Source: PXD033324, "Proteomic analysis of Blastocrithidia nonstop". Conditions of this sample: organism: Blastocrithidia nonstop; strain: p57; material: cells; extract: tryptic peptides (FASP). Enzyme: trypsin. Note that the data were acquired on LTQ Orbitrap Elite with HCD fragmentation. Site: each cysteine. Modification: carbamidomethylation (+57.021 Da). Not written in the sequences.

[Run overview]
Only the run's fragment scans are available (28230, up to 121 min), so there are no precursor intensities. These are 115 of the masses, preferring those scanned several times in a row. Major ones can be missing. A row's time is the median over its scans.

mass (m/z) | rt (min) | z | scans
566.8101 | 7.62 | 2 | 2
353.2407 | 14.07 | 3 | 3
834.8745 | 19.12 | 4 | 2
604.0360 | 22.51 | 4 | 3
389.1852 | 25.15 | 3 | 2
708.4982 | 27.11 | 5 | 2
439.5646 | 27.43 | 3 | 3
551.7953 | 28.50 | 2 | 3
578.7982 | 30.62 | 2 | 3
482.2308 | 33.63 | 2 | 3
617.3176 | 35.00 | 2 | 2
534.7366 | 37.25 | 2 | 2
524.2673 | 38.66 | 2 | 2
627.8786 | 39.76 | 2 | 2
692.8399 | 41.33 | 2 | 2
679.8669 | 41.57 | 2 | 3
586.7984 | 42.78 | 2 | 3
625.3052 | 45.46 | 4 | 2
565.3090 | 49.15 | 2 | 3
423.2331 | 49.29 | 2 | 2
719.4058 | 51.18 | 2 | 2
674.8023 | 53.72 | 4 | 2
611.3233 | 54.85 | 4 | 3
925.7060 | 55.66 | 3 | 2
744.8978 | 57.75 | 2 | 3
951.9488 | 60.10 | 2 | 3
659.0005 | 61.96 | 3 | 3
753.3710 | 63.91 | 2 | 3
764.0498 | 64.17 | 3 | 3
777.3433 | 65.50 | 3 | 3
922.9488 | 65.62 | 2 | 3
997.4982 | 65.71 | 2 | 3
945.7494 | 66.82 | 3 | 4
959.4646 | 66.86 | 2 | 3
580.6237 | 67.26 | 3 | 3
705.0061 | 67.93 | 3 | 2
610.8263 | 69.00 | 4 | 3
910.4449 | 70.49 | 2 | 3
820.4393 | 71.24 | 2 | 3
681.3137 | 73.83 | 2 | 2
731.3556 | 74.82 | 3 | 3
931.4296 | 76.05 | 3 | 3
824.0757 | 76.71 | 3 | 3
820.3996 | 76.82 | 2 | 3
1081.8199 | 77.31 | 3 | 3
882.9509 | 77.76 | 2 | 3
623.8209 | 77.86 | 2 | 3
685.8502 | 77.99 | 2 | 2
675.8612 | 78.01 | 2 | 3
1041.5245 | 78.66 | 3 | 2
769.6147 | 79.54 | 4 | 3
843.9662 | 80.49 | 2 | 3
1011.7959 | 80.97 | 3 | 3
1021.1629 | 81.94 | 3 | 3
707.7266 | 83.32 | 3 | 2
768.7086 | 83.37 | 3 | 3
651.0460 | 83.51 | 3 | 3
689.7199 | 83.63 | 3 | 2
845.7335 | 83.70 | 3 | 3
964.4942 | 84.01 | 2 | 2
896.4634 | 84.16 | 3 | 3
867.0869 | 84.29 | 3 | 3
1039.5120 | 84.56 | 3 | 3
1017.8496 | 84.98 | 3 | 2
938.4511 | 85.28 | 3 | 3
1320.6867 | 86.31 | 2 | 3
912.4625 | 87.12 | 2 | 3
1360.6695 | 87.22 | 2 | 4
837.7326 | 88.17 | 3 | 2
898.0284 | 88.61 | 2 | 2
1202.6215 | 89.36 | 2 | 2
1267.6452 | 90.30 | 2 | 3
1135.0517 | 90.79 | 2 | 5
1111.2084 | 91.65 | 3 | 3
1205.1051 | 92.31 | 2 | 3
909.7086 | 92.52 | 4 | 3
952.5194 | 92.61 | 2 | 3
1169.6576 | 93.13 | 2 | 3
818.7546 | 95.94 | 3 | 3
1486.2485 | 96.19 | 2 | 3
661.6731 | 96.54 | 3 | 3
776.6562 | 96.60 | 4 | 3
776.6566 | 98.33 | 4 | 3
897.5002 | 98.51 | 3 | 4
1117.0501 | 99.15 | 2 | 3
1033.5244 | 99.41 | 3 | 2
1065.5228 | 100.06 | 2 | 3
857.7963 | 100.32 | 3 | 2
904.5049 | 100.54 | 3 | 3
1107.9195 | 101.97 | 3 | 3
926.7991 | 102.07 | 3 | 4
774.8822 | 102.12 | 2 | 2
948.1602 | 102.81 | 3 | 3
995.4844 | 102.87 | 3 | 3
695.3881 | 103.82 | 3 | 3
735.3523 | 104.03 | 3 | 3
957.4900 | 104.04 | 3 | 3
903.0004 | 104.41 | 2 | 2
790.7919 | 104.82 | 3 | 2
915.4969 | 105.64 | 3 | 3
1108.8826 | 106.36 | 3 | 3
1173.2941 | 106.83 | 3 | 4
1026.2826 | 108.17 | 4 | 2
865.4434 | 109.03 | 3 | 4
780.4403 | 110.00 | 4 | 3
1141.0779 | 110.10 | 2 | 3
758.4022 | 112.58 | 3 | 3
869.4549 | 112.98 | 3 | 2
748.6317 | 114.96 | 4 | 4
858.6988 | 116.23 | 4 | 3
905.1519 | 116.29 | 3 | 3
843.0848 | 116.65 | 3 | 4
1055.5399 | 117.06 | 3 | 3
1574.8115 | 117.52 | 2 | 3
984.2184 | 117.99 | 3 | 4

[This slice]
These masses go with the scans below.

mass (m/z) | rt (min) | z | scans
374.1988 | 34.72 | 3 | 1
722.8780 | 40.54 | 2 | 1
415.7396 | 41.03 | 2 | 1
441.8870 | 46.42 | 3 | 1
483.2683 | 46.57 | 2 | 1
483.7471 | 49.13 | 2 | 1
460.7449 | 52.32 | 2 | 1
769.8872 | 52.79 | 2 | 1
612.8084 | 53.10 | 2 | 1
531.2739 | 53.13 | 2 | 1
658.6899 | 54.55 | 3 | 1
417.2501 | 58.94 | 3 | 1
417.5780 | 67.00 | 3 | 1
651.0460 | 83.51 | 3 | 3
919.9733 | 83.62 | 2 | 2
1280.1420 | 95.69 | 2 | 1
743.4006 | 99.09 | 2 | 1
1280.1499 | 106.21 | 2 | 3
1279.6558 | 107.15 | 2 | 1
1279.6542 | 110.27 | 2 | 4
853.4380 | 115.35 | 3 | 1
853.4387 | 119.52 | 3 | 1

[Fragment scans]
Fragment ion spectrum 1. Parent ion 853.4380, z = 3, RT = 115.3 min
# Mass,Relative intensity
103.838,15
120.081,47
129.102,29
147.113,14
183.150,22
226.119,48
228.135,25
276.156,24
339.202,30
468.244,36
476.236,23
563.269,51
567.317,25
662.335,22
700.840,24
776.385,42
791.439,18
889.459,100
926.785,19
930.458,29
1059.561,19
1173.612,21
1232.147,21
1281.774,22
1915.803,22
Peak labels:
147.113 → y1 +K
276.156 → y2 +E
476.236 → y4 +AE
563.269 → y5 +S
662.335 → y6 +V
776.385 → y7 +N
889.459 → y8 +L
1059.561 → y10 +GI
1173.612 → y11 +N
129.102 → a2
226.119 → internal-PQ
228.135 → internal-LN
339.202 → internal-PQI
468.244 → internal-PQIE
567.317 → internal-PQIEV
120.081 → imm(F)
Likeliest peptide: GVPQIEVTFDLDANGILNVSAEEK
How sure: 0.90
Other contenders: none in contention

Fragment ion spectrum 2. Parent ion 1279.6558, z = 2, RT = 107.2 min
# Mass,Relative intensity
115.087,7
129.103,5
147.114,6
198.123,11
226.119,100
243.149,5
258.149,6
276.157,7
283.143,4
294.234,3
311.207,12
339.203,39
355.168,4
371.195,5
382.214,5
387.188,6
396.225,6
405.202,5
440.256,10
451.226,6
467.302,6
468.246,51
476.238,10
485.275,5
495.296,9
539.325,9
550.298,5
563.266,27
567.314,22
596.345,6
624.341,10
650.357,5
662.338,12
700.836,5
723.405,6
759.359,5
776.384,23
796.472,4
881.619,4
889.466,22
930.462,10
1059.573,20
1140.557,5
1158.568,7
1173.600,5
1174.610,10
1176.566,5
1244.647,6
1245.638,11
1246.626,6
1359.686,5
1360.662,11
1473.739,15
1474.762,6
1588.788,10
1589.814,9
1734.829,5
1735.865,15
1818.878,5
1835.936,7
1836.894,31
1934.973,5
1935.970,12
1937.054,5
The same neutral mass as scan 1, in a different charge state, but 8 min earlier. Recurring here: that scan's y2, y4, y5, y6, y7, y8, y10 and y11.
Peak labels:
147.114 → y1 +K
276.157 → y2 +E
405.202 → y3 +E
476.238 → y4 +A
563.266 → y5 +S
662.338 → y6 +V
776.384 → y7 +N
889.466 → y8 +L
1059.573 → y10 +GI
1173.600 → y11 +N
1244.647 → y12 +A
1359.686 → y13 +D
1734.829 → y16 +FDL
1835.936 → y17 +T
1934.973 → y18 +V
382.214 → b4
495.296 → b5 +I
624.341 → b6 +E
723.405 → b7 +V
258.149 → y2-H2O
387.188 → y3-H2O
759.359 → y7-NH3
1818.878 → y17-NH3
129.103 → a2
467.302 → a5
596.345 → a6
339.203 → internal-PQI
371.195 → internal-QIE
468.246 → internal-PQIE
567.314 → internal-PQIEV
1935.970 → y18 M+1
Likeliest peptide: GVPQIEVTFDLDANGILNVSAEEK
How sure: 0.99
Other contenders: none in contention

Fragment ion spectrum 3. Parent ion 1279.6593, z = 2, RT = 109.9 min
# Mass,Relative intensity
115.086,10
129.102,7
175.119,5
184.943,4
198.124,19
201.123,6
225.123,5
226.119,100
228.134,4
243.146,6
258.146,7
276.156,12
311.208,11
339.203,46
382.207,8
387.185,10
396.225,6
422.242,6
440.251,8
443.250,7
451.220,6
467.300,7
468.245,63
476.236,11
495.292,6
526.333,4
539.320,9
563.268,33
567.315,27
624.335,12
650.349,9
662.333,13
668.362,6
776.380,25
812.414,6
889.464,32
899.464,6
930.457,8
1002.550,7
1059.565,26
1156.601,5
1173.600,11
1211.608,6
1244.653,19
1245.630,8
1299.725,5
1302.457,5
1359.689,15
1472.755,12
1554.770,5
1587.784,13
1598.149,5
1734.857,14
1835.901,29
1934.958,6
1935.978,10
The same precursor as scan 2, but 3 min later. Shared peaks include that scan's y8, y10, y11, y12, y13, y16, y17 and y18.
Peak labels:
276.156 → y2 +EK
476.236 → y4 +AE
563.268 → y5 +S
662.333 → y6 +V
776.380 → y7 +N
889.464 → y8 +L
1002.550 → y9 +I
1059.565 → y10 +G
1173.600 → y11 +N
1244.653 → y12 +A
1359.689 → y13 +D
1472.755 → y14 +L
1587.784 → y15 +D
1734.857 → y16 +F
1835.901 → y17 +T
1934.958 → y18 +V
382.207 → b4
495.292 → b5 +I
624.335 → b6 +E
258.146 → y2-H2O
387.185 → y3-H2O
129.102 → a2
467.300 → a5
198.124 → internal-PQ-CO
201.123 → internal-VT
226.119 → internal-PQ
228.134 → internal-LN
339.203 → internal-PQI
443.250 → internal-IEVT
468.245 → internal-PQIE
567.315 → internal-PQIEV
668.362 → internal-PQIEVT
Likeliest peptide: GVPQIEVTFDLDANGILNVSAEEK
How sure: 0.90
Other contenders: none in contention

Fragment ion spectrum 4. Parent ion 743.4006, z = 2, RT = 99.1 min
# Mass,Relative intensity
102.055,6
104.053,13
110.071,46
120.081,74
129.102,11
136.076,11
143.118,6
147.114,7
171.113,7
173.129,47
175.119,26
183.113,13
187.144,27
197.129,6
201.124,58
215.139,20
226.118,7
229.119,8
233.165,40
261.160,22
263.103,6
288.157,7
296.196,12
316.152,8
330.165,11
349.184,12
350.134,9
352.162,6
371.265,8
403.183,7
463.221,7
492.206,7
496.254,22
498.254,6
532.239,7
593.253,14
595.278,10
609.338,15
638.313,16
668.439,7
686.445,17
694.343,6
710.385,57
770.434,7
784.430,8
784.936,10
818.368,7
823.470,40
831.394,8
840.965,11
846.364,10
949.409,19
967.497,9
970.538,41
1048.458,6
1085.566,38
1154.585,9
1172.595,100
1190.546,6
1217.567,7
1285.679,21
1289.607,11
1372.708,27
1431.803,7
Peak labels:
175.119 → y1 +R
349.184 → y3 +SS
496.254 → y4 +F
609.338 → y5 +L
710.385 → y6 +T
823.470 → y7 +L
970.538 → y8 +F
1085.566 → y9 +D
1172.595 → y10 +S
1285.679 → y11 +I
1372.708 → y12 +S
201.124 → b2 +IS
1154.585 → y10-H2O
183.113 → b2-H2O
296.196 → b3-H2O
498.254 → b5-H2O
173.129 → a2
187.144 → internal-LT-CO
197.129 → internal-LT-H2O
215.139 → internal-LT
233.165 → internal-FL-CO
261.160 → internal-FL
263.103 → internal-DF
288.157 → internal-SIS
316.152 → internal-ISD
350.134 → internal-SDF
403.183 → internal-SISD
463.221 → internal-ISDF
120.081 → imm(F)
Likeliest peptide: ISISDFLTLFSSR
How sure: 0.99
Other contenders: none in contention

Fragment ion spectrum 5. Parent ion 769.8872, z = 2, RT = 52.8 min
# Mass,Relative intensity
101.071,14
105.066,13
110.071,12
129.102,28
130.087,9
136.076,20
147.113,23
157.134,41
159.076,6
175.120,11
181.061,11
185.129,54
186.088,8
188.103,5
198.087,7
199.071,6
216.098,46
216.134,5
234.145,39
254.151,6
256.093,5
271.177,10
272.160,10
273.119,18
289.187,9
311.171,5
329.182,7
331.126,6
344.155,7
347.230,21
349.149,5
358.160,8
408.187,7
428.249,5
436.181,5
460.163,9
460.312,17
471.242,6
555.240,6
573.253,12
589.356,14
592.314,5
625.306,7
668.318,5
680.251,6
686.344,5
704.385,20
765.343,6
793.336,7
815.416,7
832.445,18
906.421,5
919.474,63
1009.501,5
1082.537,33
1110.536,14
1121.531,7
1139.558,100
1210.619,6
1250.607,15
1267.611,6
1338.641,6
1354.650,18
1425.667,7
Peak labels:
147.113 → y1 +K
234.145 → y2 +S
347.230 → y3 +L
460.312 → y4 +L
589.356 → y5 +E
704.385 → y6 +D
832.445 → y7 +Q
919.474 → y8 +S
1082.537 → y9 +Y
1139.558 → y10 +G
1267.611 → y11 +Q
1354.650 → y12 +S
185.129 → b2 +LA
272.160 → b3 +S
129.102 → y1-H2O
130.087 → y1-NH3
216.134 → y2-H2O
815.416 → y7-NH3
625.306 → y11-H2O^2
254.151 → b3-H2O
157.134 → a2
159.076 → internal-AS
186.088 → internal-QG
188.103 → internal-SQ-CO
198.087 → internal-SQ-H2O
216.098 → internal-SQ
273.119 → internal-SQG
331.126 → internal-SQD
344.155 → internal-ASQG
349.149 → internal-QGY
358.160 → internal-DEL
436.181 → internal-SQGY
471.242 → internal-DELL
101.071 → imm(Q)
136.076 → imm(Y)
Likeliest peptide: LASQGYSQDELLSK
How sure: 0.99
Other contenders: none in contention

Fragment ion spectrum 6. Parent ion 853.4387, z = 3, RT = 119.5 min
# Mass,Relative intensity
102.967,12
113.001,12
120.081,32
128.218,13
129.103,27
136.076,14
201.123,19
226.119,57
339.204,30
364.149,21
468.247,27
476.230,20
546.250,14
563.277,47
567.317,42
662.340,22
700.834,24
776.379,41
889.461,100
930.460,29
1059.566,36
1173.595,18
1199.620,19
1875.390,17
The same precursor as scan 1, but 4 min later. Shared peaks include scan 1's y4, y5, y6, y7, y8, y10 and y11.
Peak labels:
476.230 → y4
563.277 → y5 +S
662.340 → y6 +V
776.379 → y7 +N
889.461 → y8 +L
1059.566 → y10 +GI
1173.595 → y11 +N
1199.620 → b11
546.250 → y5-NH3
129.103 → a2
201.123 → internal-VT
226.119 → internal-PQ
339.204 → internal-PQI
364.149 → internal-TFD
468.247 → internal-PQIE
567.317 → internal-PQIEV
120.081 → imm(F)
Likeliest peptide: GVPQIEVTFDLDANGILNVSAEEK
How sure: 0.90
Other contenders: none in contention

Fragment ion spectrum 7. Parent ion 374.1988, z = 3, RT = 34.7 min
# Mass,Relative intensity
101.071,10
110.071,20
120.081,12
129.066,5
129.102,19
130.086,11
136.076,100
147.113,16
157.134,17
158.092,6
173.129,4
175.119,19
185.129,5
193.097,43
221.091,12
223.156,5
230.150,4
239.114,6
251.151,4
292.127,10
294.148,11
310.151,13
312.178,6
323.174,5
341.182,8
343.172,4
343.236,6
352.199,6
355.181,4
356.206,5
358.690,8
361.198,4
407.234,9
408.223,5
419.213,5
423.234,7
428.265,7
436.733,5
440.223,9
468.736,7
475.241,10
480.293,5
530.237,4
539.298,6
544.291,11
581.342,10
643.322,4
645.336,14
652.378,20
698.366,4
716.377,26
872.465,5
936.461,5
Peak labels:
147.113 → y1 +K
294.148 → y2 +M(+15.99)
407.234 → y3 +I
544.291 → y4 +H
645.336 → y5 +T
323.174 → y5^2
716.377 → y6 +A
358.690 → y6^2
440.223 → y7^2 +Y
936.461 → y8 +G
468.736 → y8^2
185.129 → b2 +IA
129.102 → y1-H2O
130.086 → y1-NH3
230.150 → y2-CH4SO
343.236 → y3-CH4SO
480.293 → y4-CH4SO
581.342 → y5-CH4SO
652.378 → y6-CH4SO
698.366 → y6-H2O
408.223 → y7-CH4SO^2
872.465 → y8-CH4SO
436.733 → y8-CH4SO^2
157.134 → a2
101.071 → internal-AG-CO
129.066 → internal-AG
193.097 → internal-GY-CO
221.091 → internal-GY
223.156 → internal-HI-CO
239.114 → internal-TH
251.151 → internal-HI
292.127 → internal-AGY
310.151 → internal-ATH
352.199 → internal-THI
423.234 → internal-ATHI
110.071 → imm(H)
136.076 → imm(Y)
Likeliest peptide: IAGYATHIM(+15.99)K
How sure: 0.99
Other contenders: none in contention

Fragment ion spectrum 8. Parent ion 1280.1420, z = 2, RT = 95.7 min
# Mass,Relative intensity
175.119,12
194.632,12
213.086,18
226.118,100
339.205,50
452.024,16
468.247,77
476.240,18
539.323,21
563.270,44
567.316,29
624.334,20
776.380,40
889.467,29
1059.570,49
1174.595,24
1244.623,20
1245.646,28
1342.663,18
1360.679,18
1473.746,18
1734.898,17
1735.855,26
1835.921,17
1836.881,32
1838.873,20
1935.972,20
Against scan 3, the neutral mass is about 0.97 Da heavier. Shared peaks include that scan's b6, y4, y5, y7, y8 and y10. Moved by the same mass: that scan's y12 to 1245.646, y13 to 1360.679, y14 to 1473.746, y16 to 1735.855, y17 to 1836.881.
Peak labels:
476.240 → y4
563.270 → y5 +S
776.380 → y7 +NV
889.467 → y8 +L
1059.570 → y10 +GI
1174.595 → y11 +N(+0.98)
1245.646 → y12 +A
1360.679 → y13 +D
1473.746 → y14 +L
1735.855 → y16 +FD
1836.881 → y17 +T
1935.972 → y18 +V
624.334 → b6
1342.663 → y13-H2O
226.118 → internal-PQ
339.205 → internal-PQI
468.247 → internal-PQIE
567.316 → internal-PQIEV
Likeliest peptide: GVPQIEVTFDLDAN(+0.98)GILNVSAEEK
How sure: 0.99
Other contenders: none in contention

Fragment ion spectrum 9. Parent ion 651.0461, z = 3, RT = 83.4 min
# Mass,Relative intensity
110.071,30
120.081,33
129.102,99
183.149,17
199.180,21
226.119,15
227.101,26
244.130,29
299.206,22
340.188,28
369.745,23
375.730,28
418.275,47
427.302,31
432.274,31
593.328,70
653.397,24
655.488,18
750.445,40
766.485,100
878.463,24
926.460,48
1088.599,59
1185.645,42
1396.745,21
Peak labels:
878.463 → y7
1088.599 → y9 +PL
1185.645 → y10 +P
593.328 → y10^2
299.206 → b3 +KGL
427.302 → b4 +K
653.397 → b6 +PE
766.485 → b7 +I
432.274 → b8^2 +P
227.101 → internal-PE
244.130 → internal-DK
340.188 → internal-PEI
120.081 → imm(F)
Likeliest peptide: KGLKPEIPPLENFLDKL
How sure: 0.90
Other contenders: none in contention

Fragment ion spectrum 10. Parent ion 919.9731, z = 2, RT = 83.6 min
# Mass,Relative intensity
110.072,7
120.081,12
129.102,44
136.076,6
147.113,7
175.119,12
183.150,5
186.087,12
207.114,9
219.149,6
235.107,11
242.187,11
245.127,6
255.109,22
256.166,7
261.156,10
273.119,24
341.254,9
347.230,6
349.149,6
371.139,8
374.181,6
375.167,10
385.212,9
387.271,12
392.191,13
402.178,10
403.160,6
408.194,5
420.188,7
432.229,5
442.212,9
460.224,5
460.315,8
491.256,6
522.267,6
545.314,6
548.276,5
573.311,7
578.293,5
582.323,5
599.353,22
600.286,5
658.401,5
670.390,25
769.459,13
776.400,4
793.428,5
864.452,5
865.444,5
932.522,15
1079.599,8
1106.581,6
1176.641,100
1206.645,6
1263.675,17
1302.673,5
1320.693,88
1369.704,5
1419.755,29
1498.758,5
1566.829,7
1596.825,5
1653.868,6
Peak labels:
175.119 → y1 +R
387.271 → y3 +VL
599.353 → y5 +PD
670.390 → y6 +A
769.459 → y7 +V
932.522 → y8 +Y
1079.599 → y9 +F
1176.641 → y10 +P
1263.675 → y11 +S
1320.693 → y12 +G
1419.755 → y13 +V
1566.829 → y14 +F
1653.868 → y15 +S
186.087 → b2 +AN
273.119 → b3 +S
420.188 → b4 +F
582.323 → y5-NH3
1302.673 → y12-H2O
255.109 → b3-H2O
402.178 → b4-H2O
403.160 → b4-NH3
245.127 → a3
392.191 → a4
207.114 → internal-SF-CO
235.107 → internal-SF
349.149 → internal-NSF
408.194 → internal-PFY
120.081 → imm(F)
136.076 → imm(Y)
Likeliest peptide: ANSFVGSPFYVAPDVLR
How sure: 0.99
Other contenders: none in contention

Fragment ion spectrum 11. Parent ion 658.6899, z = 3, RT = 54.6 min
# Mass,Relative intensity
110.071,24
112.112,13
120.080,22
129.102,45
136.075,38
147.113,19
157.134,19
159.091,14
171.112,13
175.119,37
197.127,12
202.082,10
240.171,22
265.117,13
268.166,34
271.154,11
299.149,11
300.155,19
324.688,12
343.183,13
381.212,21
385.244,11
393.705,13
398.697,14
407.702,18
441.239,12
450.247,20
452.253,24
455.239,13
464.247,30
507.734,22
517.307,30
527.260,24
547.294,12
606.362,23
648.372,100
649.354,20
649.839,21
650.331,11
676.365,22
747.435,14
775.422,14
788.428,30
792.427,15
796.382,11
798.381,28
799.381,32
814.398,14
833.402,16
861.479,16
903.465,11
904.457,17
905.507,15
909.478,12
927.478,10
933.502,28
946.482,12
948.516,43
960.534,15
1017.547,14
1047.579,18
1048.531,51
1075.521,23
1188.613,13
Peak labels:
147.113 → y1 +K
381.212 → y3 +SF
452.253 → y4 +A
648.372 → y6 +PV
324.688 → y6^2
747.435 → y7 +V
861.479 → y8 +N
948.516 → y9 +S
1047.579 → y10 +V
814.398 → b6
407.702 → b6^2
927.478 → b7 +I
464.247 → b7^2
129.102 → y1-H2O
796.382 → b6-H2O
398.697 → b6-H2O^2
909.478 → b7-H2O
455.239 → b7-H2O^2
788.428 → b14-H2O^2
268.166 → internal-PVA
110.071 → imm(H)
120.080 → imm(F)
136.075 → imm(Y)
Likeliest peptide: HKHFYTIVSNVPVASFK
How sure: 0.65
Other contenders: HKHFYTVISNVPVASFK, probability 0.10
These differ by one swap of neighbours.

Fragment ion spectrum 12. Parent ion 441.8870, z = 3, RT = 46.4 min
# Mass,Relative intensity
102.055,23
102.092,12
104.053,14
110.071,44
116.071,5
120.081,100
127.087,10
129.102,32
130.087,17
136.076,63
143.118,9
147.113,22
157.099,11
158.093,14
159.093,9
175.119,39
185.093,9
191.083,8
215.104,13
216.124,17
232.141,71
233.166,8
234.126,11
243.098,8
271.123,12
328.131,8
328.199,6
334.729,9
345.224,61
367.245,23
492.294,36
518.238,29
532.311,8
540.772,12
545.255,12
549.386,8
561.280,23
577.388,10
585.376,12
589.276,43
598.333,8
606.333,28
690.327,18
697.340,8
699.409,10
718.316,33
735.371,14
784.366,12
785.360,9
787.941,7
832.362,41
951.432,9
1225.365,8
Peak labels:
175.119 → y1 +R
232.141 → y2 +G
345.224 → y3 +L
492.294 → y4 +F
606.333 → y5 +N
735.371 → y6 +E
518.238 → b4
589.276 → b5 +A
718.316 → b6 +E
832.362 → b7 +N
158.093 → y1-NH3
328.199 → y3-NH3
271.123 → b2-NH3
561.280 → a5
690.327 → a6
102.055 → imm(E)
104.053 → imm(M)
120.081 → imm(F)
Likeliest peptide: MRETAENFLGR
How sure: 0.98
Other contenders: none in contention

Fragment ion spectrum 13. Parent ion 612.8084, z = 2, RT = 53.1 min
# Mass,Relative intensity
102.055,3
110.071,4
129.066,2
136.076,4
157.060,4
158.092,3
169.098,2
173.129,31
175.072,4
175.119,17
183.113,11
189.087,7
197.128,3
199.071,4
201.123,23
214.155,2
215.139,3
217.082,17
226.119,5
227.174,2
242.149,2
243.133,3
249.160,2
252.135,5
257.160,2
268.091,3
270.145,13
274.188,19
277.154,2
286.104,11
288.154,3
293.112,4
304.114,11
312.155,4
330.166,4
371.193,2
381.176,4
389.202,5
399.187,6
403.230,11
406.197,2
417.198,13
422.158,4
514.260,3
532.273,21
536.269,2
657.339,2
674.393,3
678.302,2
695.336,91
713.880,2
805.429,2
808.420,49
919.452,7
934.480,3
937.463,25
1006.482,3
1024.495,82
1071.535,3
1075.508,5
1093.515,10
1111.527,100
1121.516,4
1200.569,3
Peak labels:
175.119 → y1 +R
274.188 → y2 +V
403.230 → y3 +E
532.273 → y4 +E
695.336 → y5 +Y
808.420 → y6 +I
937.463 → y7 +E
1024.495 → y8 +S
1111.527 → y9 +S
201.123 → b2 +IS
288.154 → b3 +S
417.198 → b4 +E
158.092 → y1-NH3
257.160 → y2-NH3
514.260 → y4-H2O
919.452 → y7-H2O
1006.482 → y8-H2O
1093.515 → y9-H2O
183.113 → b2-H2O
270.145 → b3-H2O
399.187 → b4-H2O
173.129 → a2
389.202 → a4
157.060 → internal-SS-H2O
175.072 → internal-SS
189.087 → internal-SE-CO
199.071 → internal-SE-H2O
215.139 → internal-EI-CO
217.082 → internal-SE
243.133 → internal-EI
249.160 → internal-IY-CO
277.154 → internal-IY
286.104 → internal-SSE-H2O
293.112 → internal-YE
304.114 → internal-SSE
312.155 → internal-SEI-H2O
330.166 → internal-SEI
406.197 → internal-EIY
422.158 → internal-YEE
102.055 → imm(E)
136.076 → imm(Y)
Likeliest peptide: ISSEIYEEVR
How sure: 0.99
Other contenders: none in contention

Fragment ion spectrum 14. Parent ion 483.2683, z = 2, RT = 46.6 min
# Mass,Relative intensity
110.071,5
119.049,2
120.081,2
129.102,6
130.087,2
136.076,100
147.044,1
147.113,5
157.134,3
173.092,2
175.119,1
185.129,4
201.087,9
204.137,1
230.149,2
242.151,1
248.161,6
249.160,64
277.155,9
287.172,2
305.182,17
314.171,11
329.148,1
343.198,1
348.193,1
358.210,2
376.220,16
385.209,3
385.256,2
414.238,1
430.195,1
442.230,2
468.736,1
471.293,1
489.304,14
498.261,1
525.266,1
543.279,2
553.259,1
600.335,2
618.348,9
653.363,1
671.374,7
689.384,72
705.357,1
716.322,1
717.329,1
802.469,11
Peak labels:
147.113 → y1 +K
248.161 → y2 +T
305.182 → y3 +G
376.220 → y4 +A
489.304 → y5 +L
618.348 → y6 +E
689.384 → y7 +A
802.469 → y8 +L
277.155 → b2 +YL
348.193 → b3 +A
129.102 → y1-H2O
130.087 → y1-NH3
230.149 → y2-H2O
287.172 → y3-H2O
358.210 → y4-H2O
471.293 → y5-H2O
600.335 → y6-H2O
671.374 → y7-H2O
249.160 → a2
157.134 → internal-LA-CO
173.092 → internal-AE-CO
185.129 → internal-LA
201.087 → internal-AE
242.151 → internal-LAG
314.171 → internal-LAE
343.198 → internal-LAGT
385.209 → internal-AELA
136.076 → imm(Y)
Likeliest peptide: YLAELAGTK
How sure: 0.99
Other contenders: none in contention

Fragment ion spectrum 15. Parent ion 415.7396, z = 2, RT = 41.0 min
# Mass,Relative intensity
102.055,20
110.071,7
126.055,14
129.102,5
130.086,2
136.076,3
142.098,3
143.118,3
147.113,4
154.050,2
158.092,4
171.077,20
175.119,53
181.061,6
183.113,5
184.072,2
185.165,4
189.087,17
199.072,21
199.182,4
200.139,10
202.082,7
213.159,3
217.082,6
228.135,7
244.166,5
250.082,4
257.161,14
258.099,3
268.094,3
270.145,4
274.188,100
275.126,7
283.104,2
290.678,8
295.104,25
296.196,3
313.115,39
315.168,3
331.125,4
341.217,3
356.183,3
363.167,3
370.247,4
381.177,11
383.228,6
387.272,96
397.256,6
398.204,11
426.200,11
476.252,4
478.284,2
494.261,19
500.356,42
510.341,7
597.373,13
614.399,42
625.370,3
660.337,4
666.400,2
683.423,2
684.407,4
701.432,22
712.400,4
Peak labels:
175.119 → y1 +R
274.188 → y2 +V
387.272 → y3 +I
500.356 → y4 +L
614.399 → y5 +N
701.432 → y6 +S
217.082 → b2 +ES
331.125 → b3 +N
158.092 → y1-NH3
257.161 → y2-NH3
370.247 → y3-NH3
597.373 → y5-NH3
683.423 → y6-H2O
684.407 → y6-NH3
199.072 → b2-H2O
313.115 → b3-H2O
426.200 → b4-H2O
102.055 → a1
189.087 → a2
184.072 → internal-SN-H2O
185.165 → internal-IV-CO
200.139 → internal-NL-CO
202.082 → internal-SN
213.159 → internal-IV
228.135 → internal-NL
315.168 → internal-SNL
341.217 → internal-NLI
Likeliest peptide: ESNLIVR
How sure: 0.95
Other contenders: none in contention

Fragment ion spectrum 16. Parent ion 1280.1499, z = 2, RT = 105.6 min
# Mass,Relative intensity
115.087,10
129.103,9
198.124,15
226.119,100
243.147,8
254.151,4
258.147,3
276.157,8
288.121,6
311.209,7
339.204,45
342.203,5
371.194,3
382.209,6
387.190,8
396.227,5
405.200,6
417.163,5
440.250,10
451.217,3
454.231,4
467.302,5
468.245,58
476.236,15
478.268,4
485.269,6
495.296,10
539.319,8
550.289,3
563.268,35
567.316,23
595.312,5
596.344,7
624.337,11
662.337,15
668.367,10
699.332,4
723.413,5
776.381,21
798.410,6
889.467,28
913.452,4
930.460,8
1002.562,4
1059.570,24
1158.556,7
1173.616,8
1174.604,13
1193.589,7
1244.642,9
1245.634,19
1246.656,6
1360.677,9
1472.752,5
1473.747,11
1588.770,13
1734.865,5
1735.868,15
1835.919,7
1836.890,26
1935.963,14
Same precursor as scan 8, but 10 min later. Shared peaks include scan 8's y10, y11, y12, y13, y14, y16, y17 and y18.
Peak labels:
276.157 → y2 +EK
405.200 → y3 +E
476.236 → y4 +A
563.268 → y5 +S
662.337 → y6 +V
776.381 → y7 +N
889.467 → y8 +L
1002.562 → y9 +I
1059.570 → y10 +G
1174.604 → y11 +N(+0.98)
1245.634 → y12 +A
1360.677 → y13 +D
1473.747 → y14 +L
1588.770 → y15 +D
1735.868 → y16 +F
1836.890 → y17 +T
1935.963 → y18 +V
254.151 → b3 +GVP
382.209 → b4 +Q
495.296 → b5 +I
624.337 → b6 +E
723.413 → b7 +V
258.147 → y2-H2O
387.190 → y3-H2O
1193.589 → y22-NH3^2
478.268 → b5-NH3
129.103 → a2
467.302 → a5
596.344 → a6
198.124 → internal-PQ-CO
226.119 → internal-PQ
288.121 → internal-SAE
339.204 → internal-PQI
342.203 → internal-IEV
371.194 → internal-QIE
417.163 → internal-SAEE
468.245 → internal-PQIE
567.316 → internal-PQIEV
668.367 → internal-PQIEVT
Likeliest peptide: GVPQIEVTFDLDAN(+0.98)GILNVSAEEK
How sure: 0.98
Other contenders: none in contention

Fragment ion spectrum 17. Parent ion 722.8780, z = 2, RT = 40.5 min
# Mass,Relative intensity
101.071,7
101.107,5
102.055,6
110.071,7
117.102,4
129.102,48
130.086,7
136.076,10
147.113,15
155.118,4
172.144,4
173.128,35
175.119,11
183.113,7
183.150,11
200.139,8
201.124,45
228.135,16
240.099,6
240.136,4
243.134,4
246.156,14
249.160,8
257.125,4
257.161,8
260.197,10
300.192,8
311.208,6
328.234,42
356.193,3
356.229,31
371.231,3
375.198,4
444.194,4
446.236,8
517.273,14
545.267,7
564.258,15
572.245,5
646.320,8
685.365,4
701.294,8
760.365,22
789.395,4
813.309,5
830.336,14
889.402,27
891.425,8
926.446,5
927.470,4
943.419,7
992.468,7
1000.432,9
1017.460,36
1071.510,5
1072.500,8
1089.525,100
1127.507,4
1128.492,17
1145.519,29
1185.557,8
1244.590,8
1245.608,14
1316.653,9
Peak labels:
147.113 → y1 +K
260.197 → y2 +L
891.425 → y7
992.468 → y8 +T
1089.525 → y9 +P
545.267 → y9^2
1245.608 → y11 +GV
1316.653 → y12 +A
200.139 → b2 +KA
257.161 → b3 +G
356.229 → b4 +V
685.365 → b7 +PTM
927.470 → b9 +NQ
1185.557 → b11 +EE
129.102 → y1-H2O
130.086 → y1-NH3
371.231 → y3-H2O
1071.510 → y9-H2O
1072.500 → y9-NH3
183.113 → b2-NH3
240.136 → b3-NH3
101.107 → a1
172.144 → a2
328.234 → a4
228.135 → internal-AGV
444.194 → internal-PTMN
701.294 → internal-PTMNQE
101.071 → imm(Q)
102.055 → imm(E)
Likeliest peptide: KAGVPTMNQEELK
How sure: 0.99
Other contenders: none in contention

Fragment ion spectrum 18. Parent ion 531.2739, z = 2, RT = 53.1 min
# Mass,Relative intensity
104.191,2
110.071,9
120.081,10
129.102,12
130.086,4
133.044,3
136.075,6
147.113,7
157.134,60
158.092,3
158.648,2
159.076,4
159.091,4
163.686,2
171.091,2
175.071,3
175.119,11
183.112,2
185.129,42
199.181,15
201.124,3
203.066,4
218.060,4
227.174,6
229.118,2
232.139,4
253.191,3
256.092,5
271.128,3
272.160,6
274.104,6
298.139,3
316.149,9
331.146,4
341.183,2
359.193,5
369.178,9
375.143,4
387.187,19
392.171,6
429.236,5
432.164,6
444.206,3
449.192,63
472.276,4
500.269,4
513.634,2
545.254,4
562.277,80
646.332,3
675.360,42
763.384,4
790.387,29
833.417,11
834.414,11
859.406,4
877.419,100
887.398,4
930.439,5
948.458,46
Peak labels:
175.119 → y1 +R
232.139 → y2 +G
392.171 → y3 +C
449.192 → y4 +G
562.277 → y5 +L
675.360 → y6 +I
790.387 → y7 +D
877.419 → y8 +S
948.458 → y9 +A
185.129 → b2 +LA
272.160 → b3 +S
387.187 → b4 +D
500.269 → b5 +I
158.092 → y1-NH3
375.143 → y3-NH3
432.164 → y4-NH3
545.254 → y5-NH3
859.406 → y8-H2O
930.439 → y9-H2O
369.178 → b4-H2O
157.134 → a2
359.193 → a4
472.276 → a5
159.076 → internal-AS
175.071 → internal-SD-CO
199.181 → internal-IL-CO
201.124 → internal-DI-CO
203.066 → internal-SD
218.060 → internal-GC
227.174 → internal-IL
229.118 → internal-DI
256.092 → internal-ASD-H2O
274.104 → internal-ASD
298.139 → internal-SDI-H2O
316.149 → internal-SDI
331.146 → internal-LGC
429.236 → internal-SDIL
133.044 → imm(C(cam))
Likeliest peptide: LASDILGCGR
How sure: 0.99
Other contenders: none in contention

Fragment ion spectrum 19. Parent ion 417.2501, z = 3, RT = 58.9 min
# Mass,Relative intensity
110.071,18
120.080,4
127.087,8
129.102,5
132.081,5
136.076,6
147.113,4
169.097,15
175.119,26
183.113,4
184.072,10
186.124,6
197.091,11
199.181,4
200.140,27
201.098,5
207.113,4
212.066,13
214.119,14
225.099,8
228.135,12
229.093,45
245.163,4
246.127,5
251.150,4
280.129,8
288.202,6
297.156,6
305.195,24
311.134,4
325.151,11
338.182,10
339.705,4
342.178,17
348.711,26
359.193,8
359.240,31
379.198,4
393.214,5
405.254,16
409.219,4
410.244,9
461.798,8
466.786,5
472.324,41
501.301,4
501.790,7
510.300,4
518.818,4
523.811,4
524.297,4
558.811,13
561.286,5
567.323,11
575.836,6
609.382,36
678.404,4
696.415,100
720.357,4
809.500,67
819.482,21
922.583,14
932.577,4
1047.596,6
Peak labels:
175.119 → y1 +R
288.202 → y2 +I
359.240 → y3 +A
472.324 → y4 +I
609.382 → y5 +H
305.195 → y5^2
696.415 → y6 +S
348.711 → y6^2
809.500 → y7 +L
405.254 → y7^2
922.583 → y8 +L
461.798 → y8^2
518.818 → y9^2 +N
575.836 → y10^2 +N
214.119 → b2 +VN
678.404 → y6-H2O
339.705 → y6-H2O^2
510.300 → y9-NH3^2
567.323 → y10-NH3^2
197.091 → b2-NH3
311.134 → b3-NH3
186.124 → a2
200.140 → internal-NL-CO
201.098 → internal-NN-CO
225.099 → internal-SH
228.135 → internal-NL
229.093 → internal-NN
251.150 → internal-HI
338.182 → internal-LSH
342.178 → internal-NNL
409.219 → internal-SHIA
110.071 → imm(H)
Likeliest peptide: VNNLLSHIAIR
How sure: 0.50
Other contenders: VNNLLSHIALR, probability 0.50
The I/L forms fit the peaks equally well.

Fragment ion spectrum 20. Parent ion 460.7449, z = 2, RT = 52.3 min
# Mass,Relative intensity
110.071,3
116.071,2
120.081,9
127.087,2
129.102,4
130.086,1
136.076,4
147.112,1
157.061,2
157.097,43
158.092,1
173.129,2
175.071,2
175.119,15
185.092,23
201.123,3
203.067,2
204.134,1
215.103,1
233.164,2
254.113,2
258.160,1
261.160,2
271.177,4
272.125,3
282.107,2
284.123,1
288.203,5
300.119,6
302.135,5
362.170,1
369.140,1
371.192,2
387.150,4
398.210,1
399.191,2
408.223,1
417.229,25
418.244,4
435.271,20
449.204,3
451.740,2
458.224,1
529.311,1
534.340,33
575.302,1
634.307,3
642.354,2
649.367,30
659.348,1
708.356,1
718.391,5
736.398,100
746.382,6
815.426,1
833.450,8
Peak labels:
175.119 → y1 +R
288.203 → y2 +I
435.271 → y3 +F
534.340 → y4 +V
649.367 → y5 +D
736.398 → y6 +S
833.450 → y7 +P
417.229 → y7^2
185.092 → b2 +SP
272.125 → b3 +S
387.150 → b4 +D
158.092 → y1-NH3
271.177 → y2-NH3
418.244 → y3-NH3
718.391 → y6-H2O
408.223 → y7-H2O^2
254.113 → b3-H2O
369.140 → b4-H2O
157.097 → a2
451.740 → precursor-H2O^2
175.071 → internal-SD-CO
203.067 → internal-SD
215.103 → internal-DV
233.164 → internal-FI-CO
261.160 → internal-FI
282.107 → internal-PSD-H2O
284.123 → internal-SDV-H2O
300.119 → internal-PSD
302.135 → internal-SDV
362.170 → internal-DVF
449.204 → internal-SDVF
120.081 → imm(F)
Likeliest peptide: SPSDVFIR
How sure: 0.99
Other contenders: none in contention

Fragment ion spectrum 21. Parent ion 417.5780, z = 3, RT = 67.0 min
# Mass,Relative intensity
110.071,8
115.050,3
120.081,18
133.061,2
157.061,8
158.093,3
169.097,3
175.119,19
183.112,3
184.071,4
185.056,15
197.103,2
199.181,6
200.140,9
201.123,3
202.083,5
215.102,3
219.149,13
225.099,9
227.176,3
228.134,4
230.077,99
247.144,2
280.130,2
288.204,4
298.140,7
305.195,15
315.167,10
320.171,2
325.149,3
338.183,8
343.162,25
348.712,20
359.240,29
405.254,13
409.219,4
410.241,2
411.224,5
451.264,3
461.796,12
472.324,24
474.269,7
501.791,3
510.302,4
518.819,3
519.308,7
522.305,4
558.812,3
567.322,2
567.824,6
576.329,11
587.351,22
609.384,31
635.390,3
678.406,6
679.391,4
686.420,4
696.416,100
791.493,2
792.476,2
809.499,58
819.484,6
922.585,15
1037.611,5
Peak labels:
175.119 → y1 +R
288.204 → y2 +I
359.240 → y3 +A
472.324 → y4 +I
609.384 → y5 +H
305.195 → y5^2
696.416 → y6 +S
348.712 → y6^2
809.499 → y7 +L
405.254 → y7^2
922.585 → y8 +L
461.796 → y8^2
1037.611 → y9 +N(+0.98)
519.308 → y9^2
576.329 → y10^2 +N
158.093 → y1-NH3
678.406 → y6-H2O
679.391 → y6-NH3
791.493 → y7-H2O
792.476 → y7-NH3
510.302 → y9-H2O^2
567.322 → y10-H2O^2
183.112 → internal-LS-H2O
197.103 → internal-SH-CO
199.181 → internal-LL-CO
201.123 → internal-LS
202.083 → internal-NN(+0.98)-CO
225.099 → internal-SH
227.176 → internal-LL
230.077 → internal-NN(+0.98)
320.171 → internal-LSH-H2O
338.183 → internal-LSH
343.162 → internal-NN(+0.98)L
409.219 → internal-SHIA
451.264 → internal-LLSH
110.071 → imm(H)
Likeliest peptide: VNN(+0.98)LLSHIAIR
How sure: 0.35
Other contenders: VNN(+0.98)LLSHIALR, probability 0.35; VN(+0.98)NLLSHIAIR, probability 0.30

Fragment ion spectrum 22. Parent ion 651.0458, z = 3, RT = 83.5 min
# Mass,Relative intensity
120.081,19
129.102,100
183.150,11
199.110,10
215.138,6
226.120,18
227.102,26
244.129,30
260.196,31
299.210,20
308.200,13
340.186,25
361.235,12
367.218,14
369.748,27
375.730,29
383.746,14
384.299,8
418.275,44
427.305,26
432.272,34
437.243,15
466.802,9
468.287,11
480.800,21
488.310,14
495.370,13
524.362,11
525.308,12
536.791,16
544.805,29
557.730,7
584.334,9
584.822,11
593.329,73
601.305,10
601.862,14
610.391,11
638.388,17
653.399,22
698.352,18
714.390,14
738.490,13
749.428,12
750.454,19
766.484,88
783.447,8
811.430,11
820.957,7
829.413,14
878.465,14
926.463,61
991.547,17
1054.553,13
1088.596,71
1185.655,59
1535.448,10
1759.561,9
The same precursor as scan 9 and at about the same time. Recurring here: that scan's b4, b6, b7, b8^2, y7, y9, y10 and y10^2.
Peak labels:
260.196 → y2 +KL
488.310 → y4 +LD
749.428 → y6 +NF
878.465 → y7 +E
991.547 → y8 +L
1088.596 → y9 +P
544.805 → y9^2
1185.655 → y10 +P
593.329 → y10^2
714.390 → y12^2 +EI
299.210 → b3 +KGL
427.305 → b4 +K
524.362 → b5 +P
653.399 → b6 +E
766.484 → b7 +I
383.746 → b7^2
432.272 → b8^2 +P
480.800 → b9^2 +P
601.862 → b11^2 +LE
584.334 → y10-H2O^2
584.822 → y10-NH3^2
738.490 → a7
199.110 → internal-PE-CO
227.102 → internal-PE
244.129 → internal-DK
308.200 → internal-IPP
340.186 → internal-PEI
437.243 → internal-PEIP
468.287 → internal-LKPE
698.352 → internal-PPLENF
120.081 → imm(F)
Likeliest peptide: KGLKPEIPPLENFLDKL
How sure: 0.99
Other contenders: none in contention

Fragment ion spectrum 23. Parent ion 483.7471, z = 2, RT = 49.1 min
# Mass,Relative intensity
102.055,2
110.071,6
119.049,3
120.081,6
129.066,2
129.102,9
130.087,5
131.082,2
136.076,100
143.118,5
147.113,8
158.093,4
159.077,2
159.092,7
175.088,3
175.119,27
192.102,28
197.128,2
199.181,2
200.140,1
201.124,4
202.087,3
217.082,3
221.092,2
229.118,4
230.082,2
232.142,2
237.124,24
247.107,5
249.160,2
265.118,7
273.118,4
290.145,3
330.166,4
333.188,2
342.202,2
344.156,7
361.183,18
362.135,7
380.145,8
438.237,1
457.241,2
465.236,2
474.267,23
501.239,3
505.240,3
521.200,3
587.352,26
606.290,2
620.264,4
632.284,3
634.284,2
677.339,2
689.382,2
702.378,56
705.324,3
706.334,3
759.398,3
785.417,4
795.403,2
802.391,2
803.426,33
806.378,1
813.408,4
Peak labels:
175.119 → y1 +R
290.145 → y2 +D
361.183 → y3 +A
474.267 → y4 +I
587.352 → y5 +L
702.378 → y6 +D
803.426 → y7 +T
265.118 → b2 +YT
380.145 → b3 +D
158.093 → y1-NH3
273.118 → y2-NH3
344.156 → y3-NH3
457.241 → y4-NH3
785.417 → y7-H2O
247.107 → b2-H2O
362.135 → b3-H2O
237.124 → a2
201.124 → internal-DL-CO
217.082 → internal-TD
229.118 → internal-DL
330.166 → internal-TDL
342.202 → internal-DLI
136.076 → imm(Y)
Likeliest peptide: YTDLIADR
How sure: 0.99
Other contenders: none in contention

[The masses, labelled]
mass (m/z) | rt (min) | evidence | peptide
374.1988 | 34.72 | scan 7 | IAGYATHIM(+15.99)K
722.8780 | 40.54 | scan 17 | KAGVPTMNQEELK
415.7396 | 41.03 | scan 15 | ESNLIVR
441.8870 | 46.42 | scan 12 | MRETAENFLGR
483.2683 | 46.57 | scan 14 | YLAELAGTK
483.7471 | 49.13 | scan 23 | YTDLIADR
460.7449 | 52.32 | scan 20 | SPSDVFIR
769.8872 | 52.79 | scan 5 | LASQGYSQDELLSK
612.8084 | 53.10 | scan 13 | ISSEIYEEVR
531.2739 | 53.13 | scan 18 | LASDILGCGR
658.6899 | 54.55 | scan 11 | HKHFYTIVSNVPVASFK (uncertain)
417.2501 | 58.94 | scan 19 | VNNLLSHIAIR (I or L uncertain)
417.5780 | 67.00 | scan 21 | VNN(+0.98)LLSHIAIR (site uncertain)
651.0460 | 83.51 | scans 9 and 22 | KGLKPEIPPLENFLDKL
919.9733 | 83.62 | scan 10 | ANSFVGSPFYVAPDVLR
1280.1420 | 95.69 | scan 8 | GVPQIEVTFDLDAN(+0.98)GILNVSAEEK
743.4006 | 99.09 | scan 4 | ISISDFLTLFSSR
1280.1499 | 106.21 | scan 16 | GVPQIEVTFDLDAN(+0.98)GILNVSAEEK
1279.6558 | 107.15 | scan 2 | GVPQIEVTFDLDANGILNVSAEEK
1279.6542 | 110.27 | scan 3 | GVPQIEVTFDLDANGILNVSAEEK
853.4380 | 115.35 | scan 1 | GVPQIEVTFDLDANGILNVSAEEK
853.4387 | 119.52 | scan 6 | GVPQIEVTFDLDANGILNVSAEEK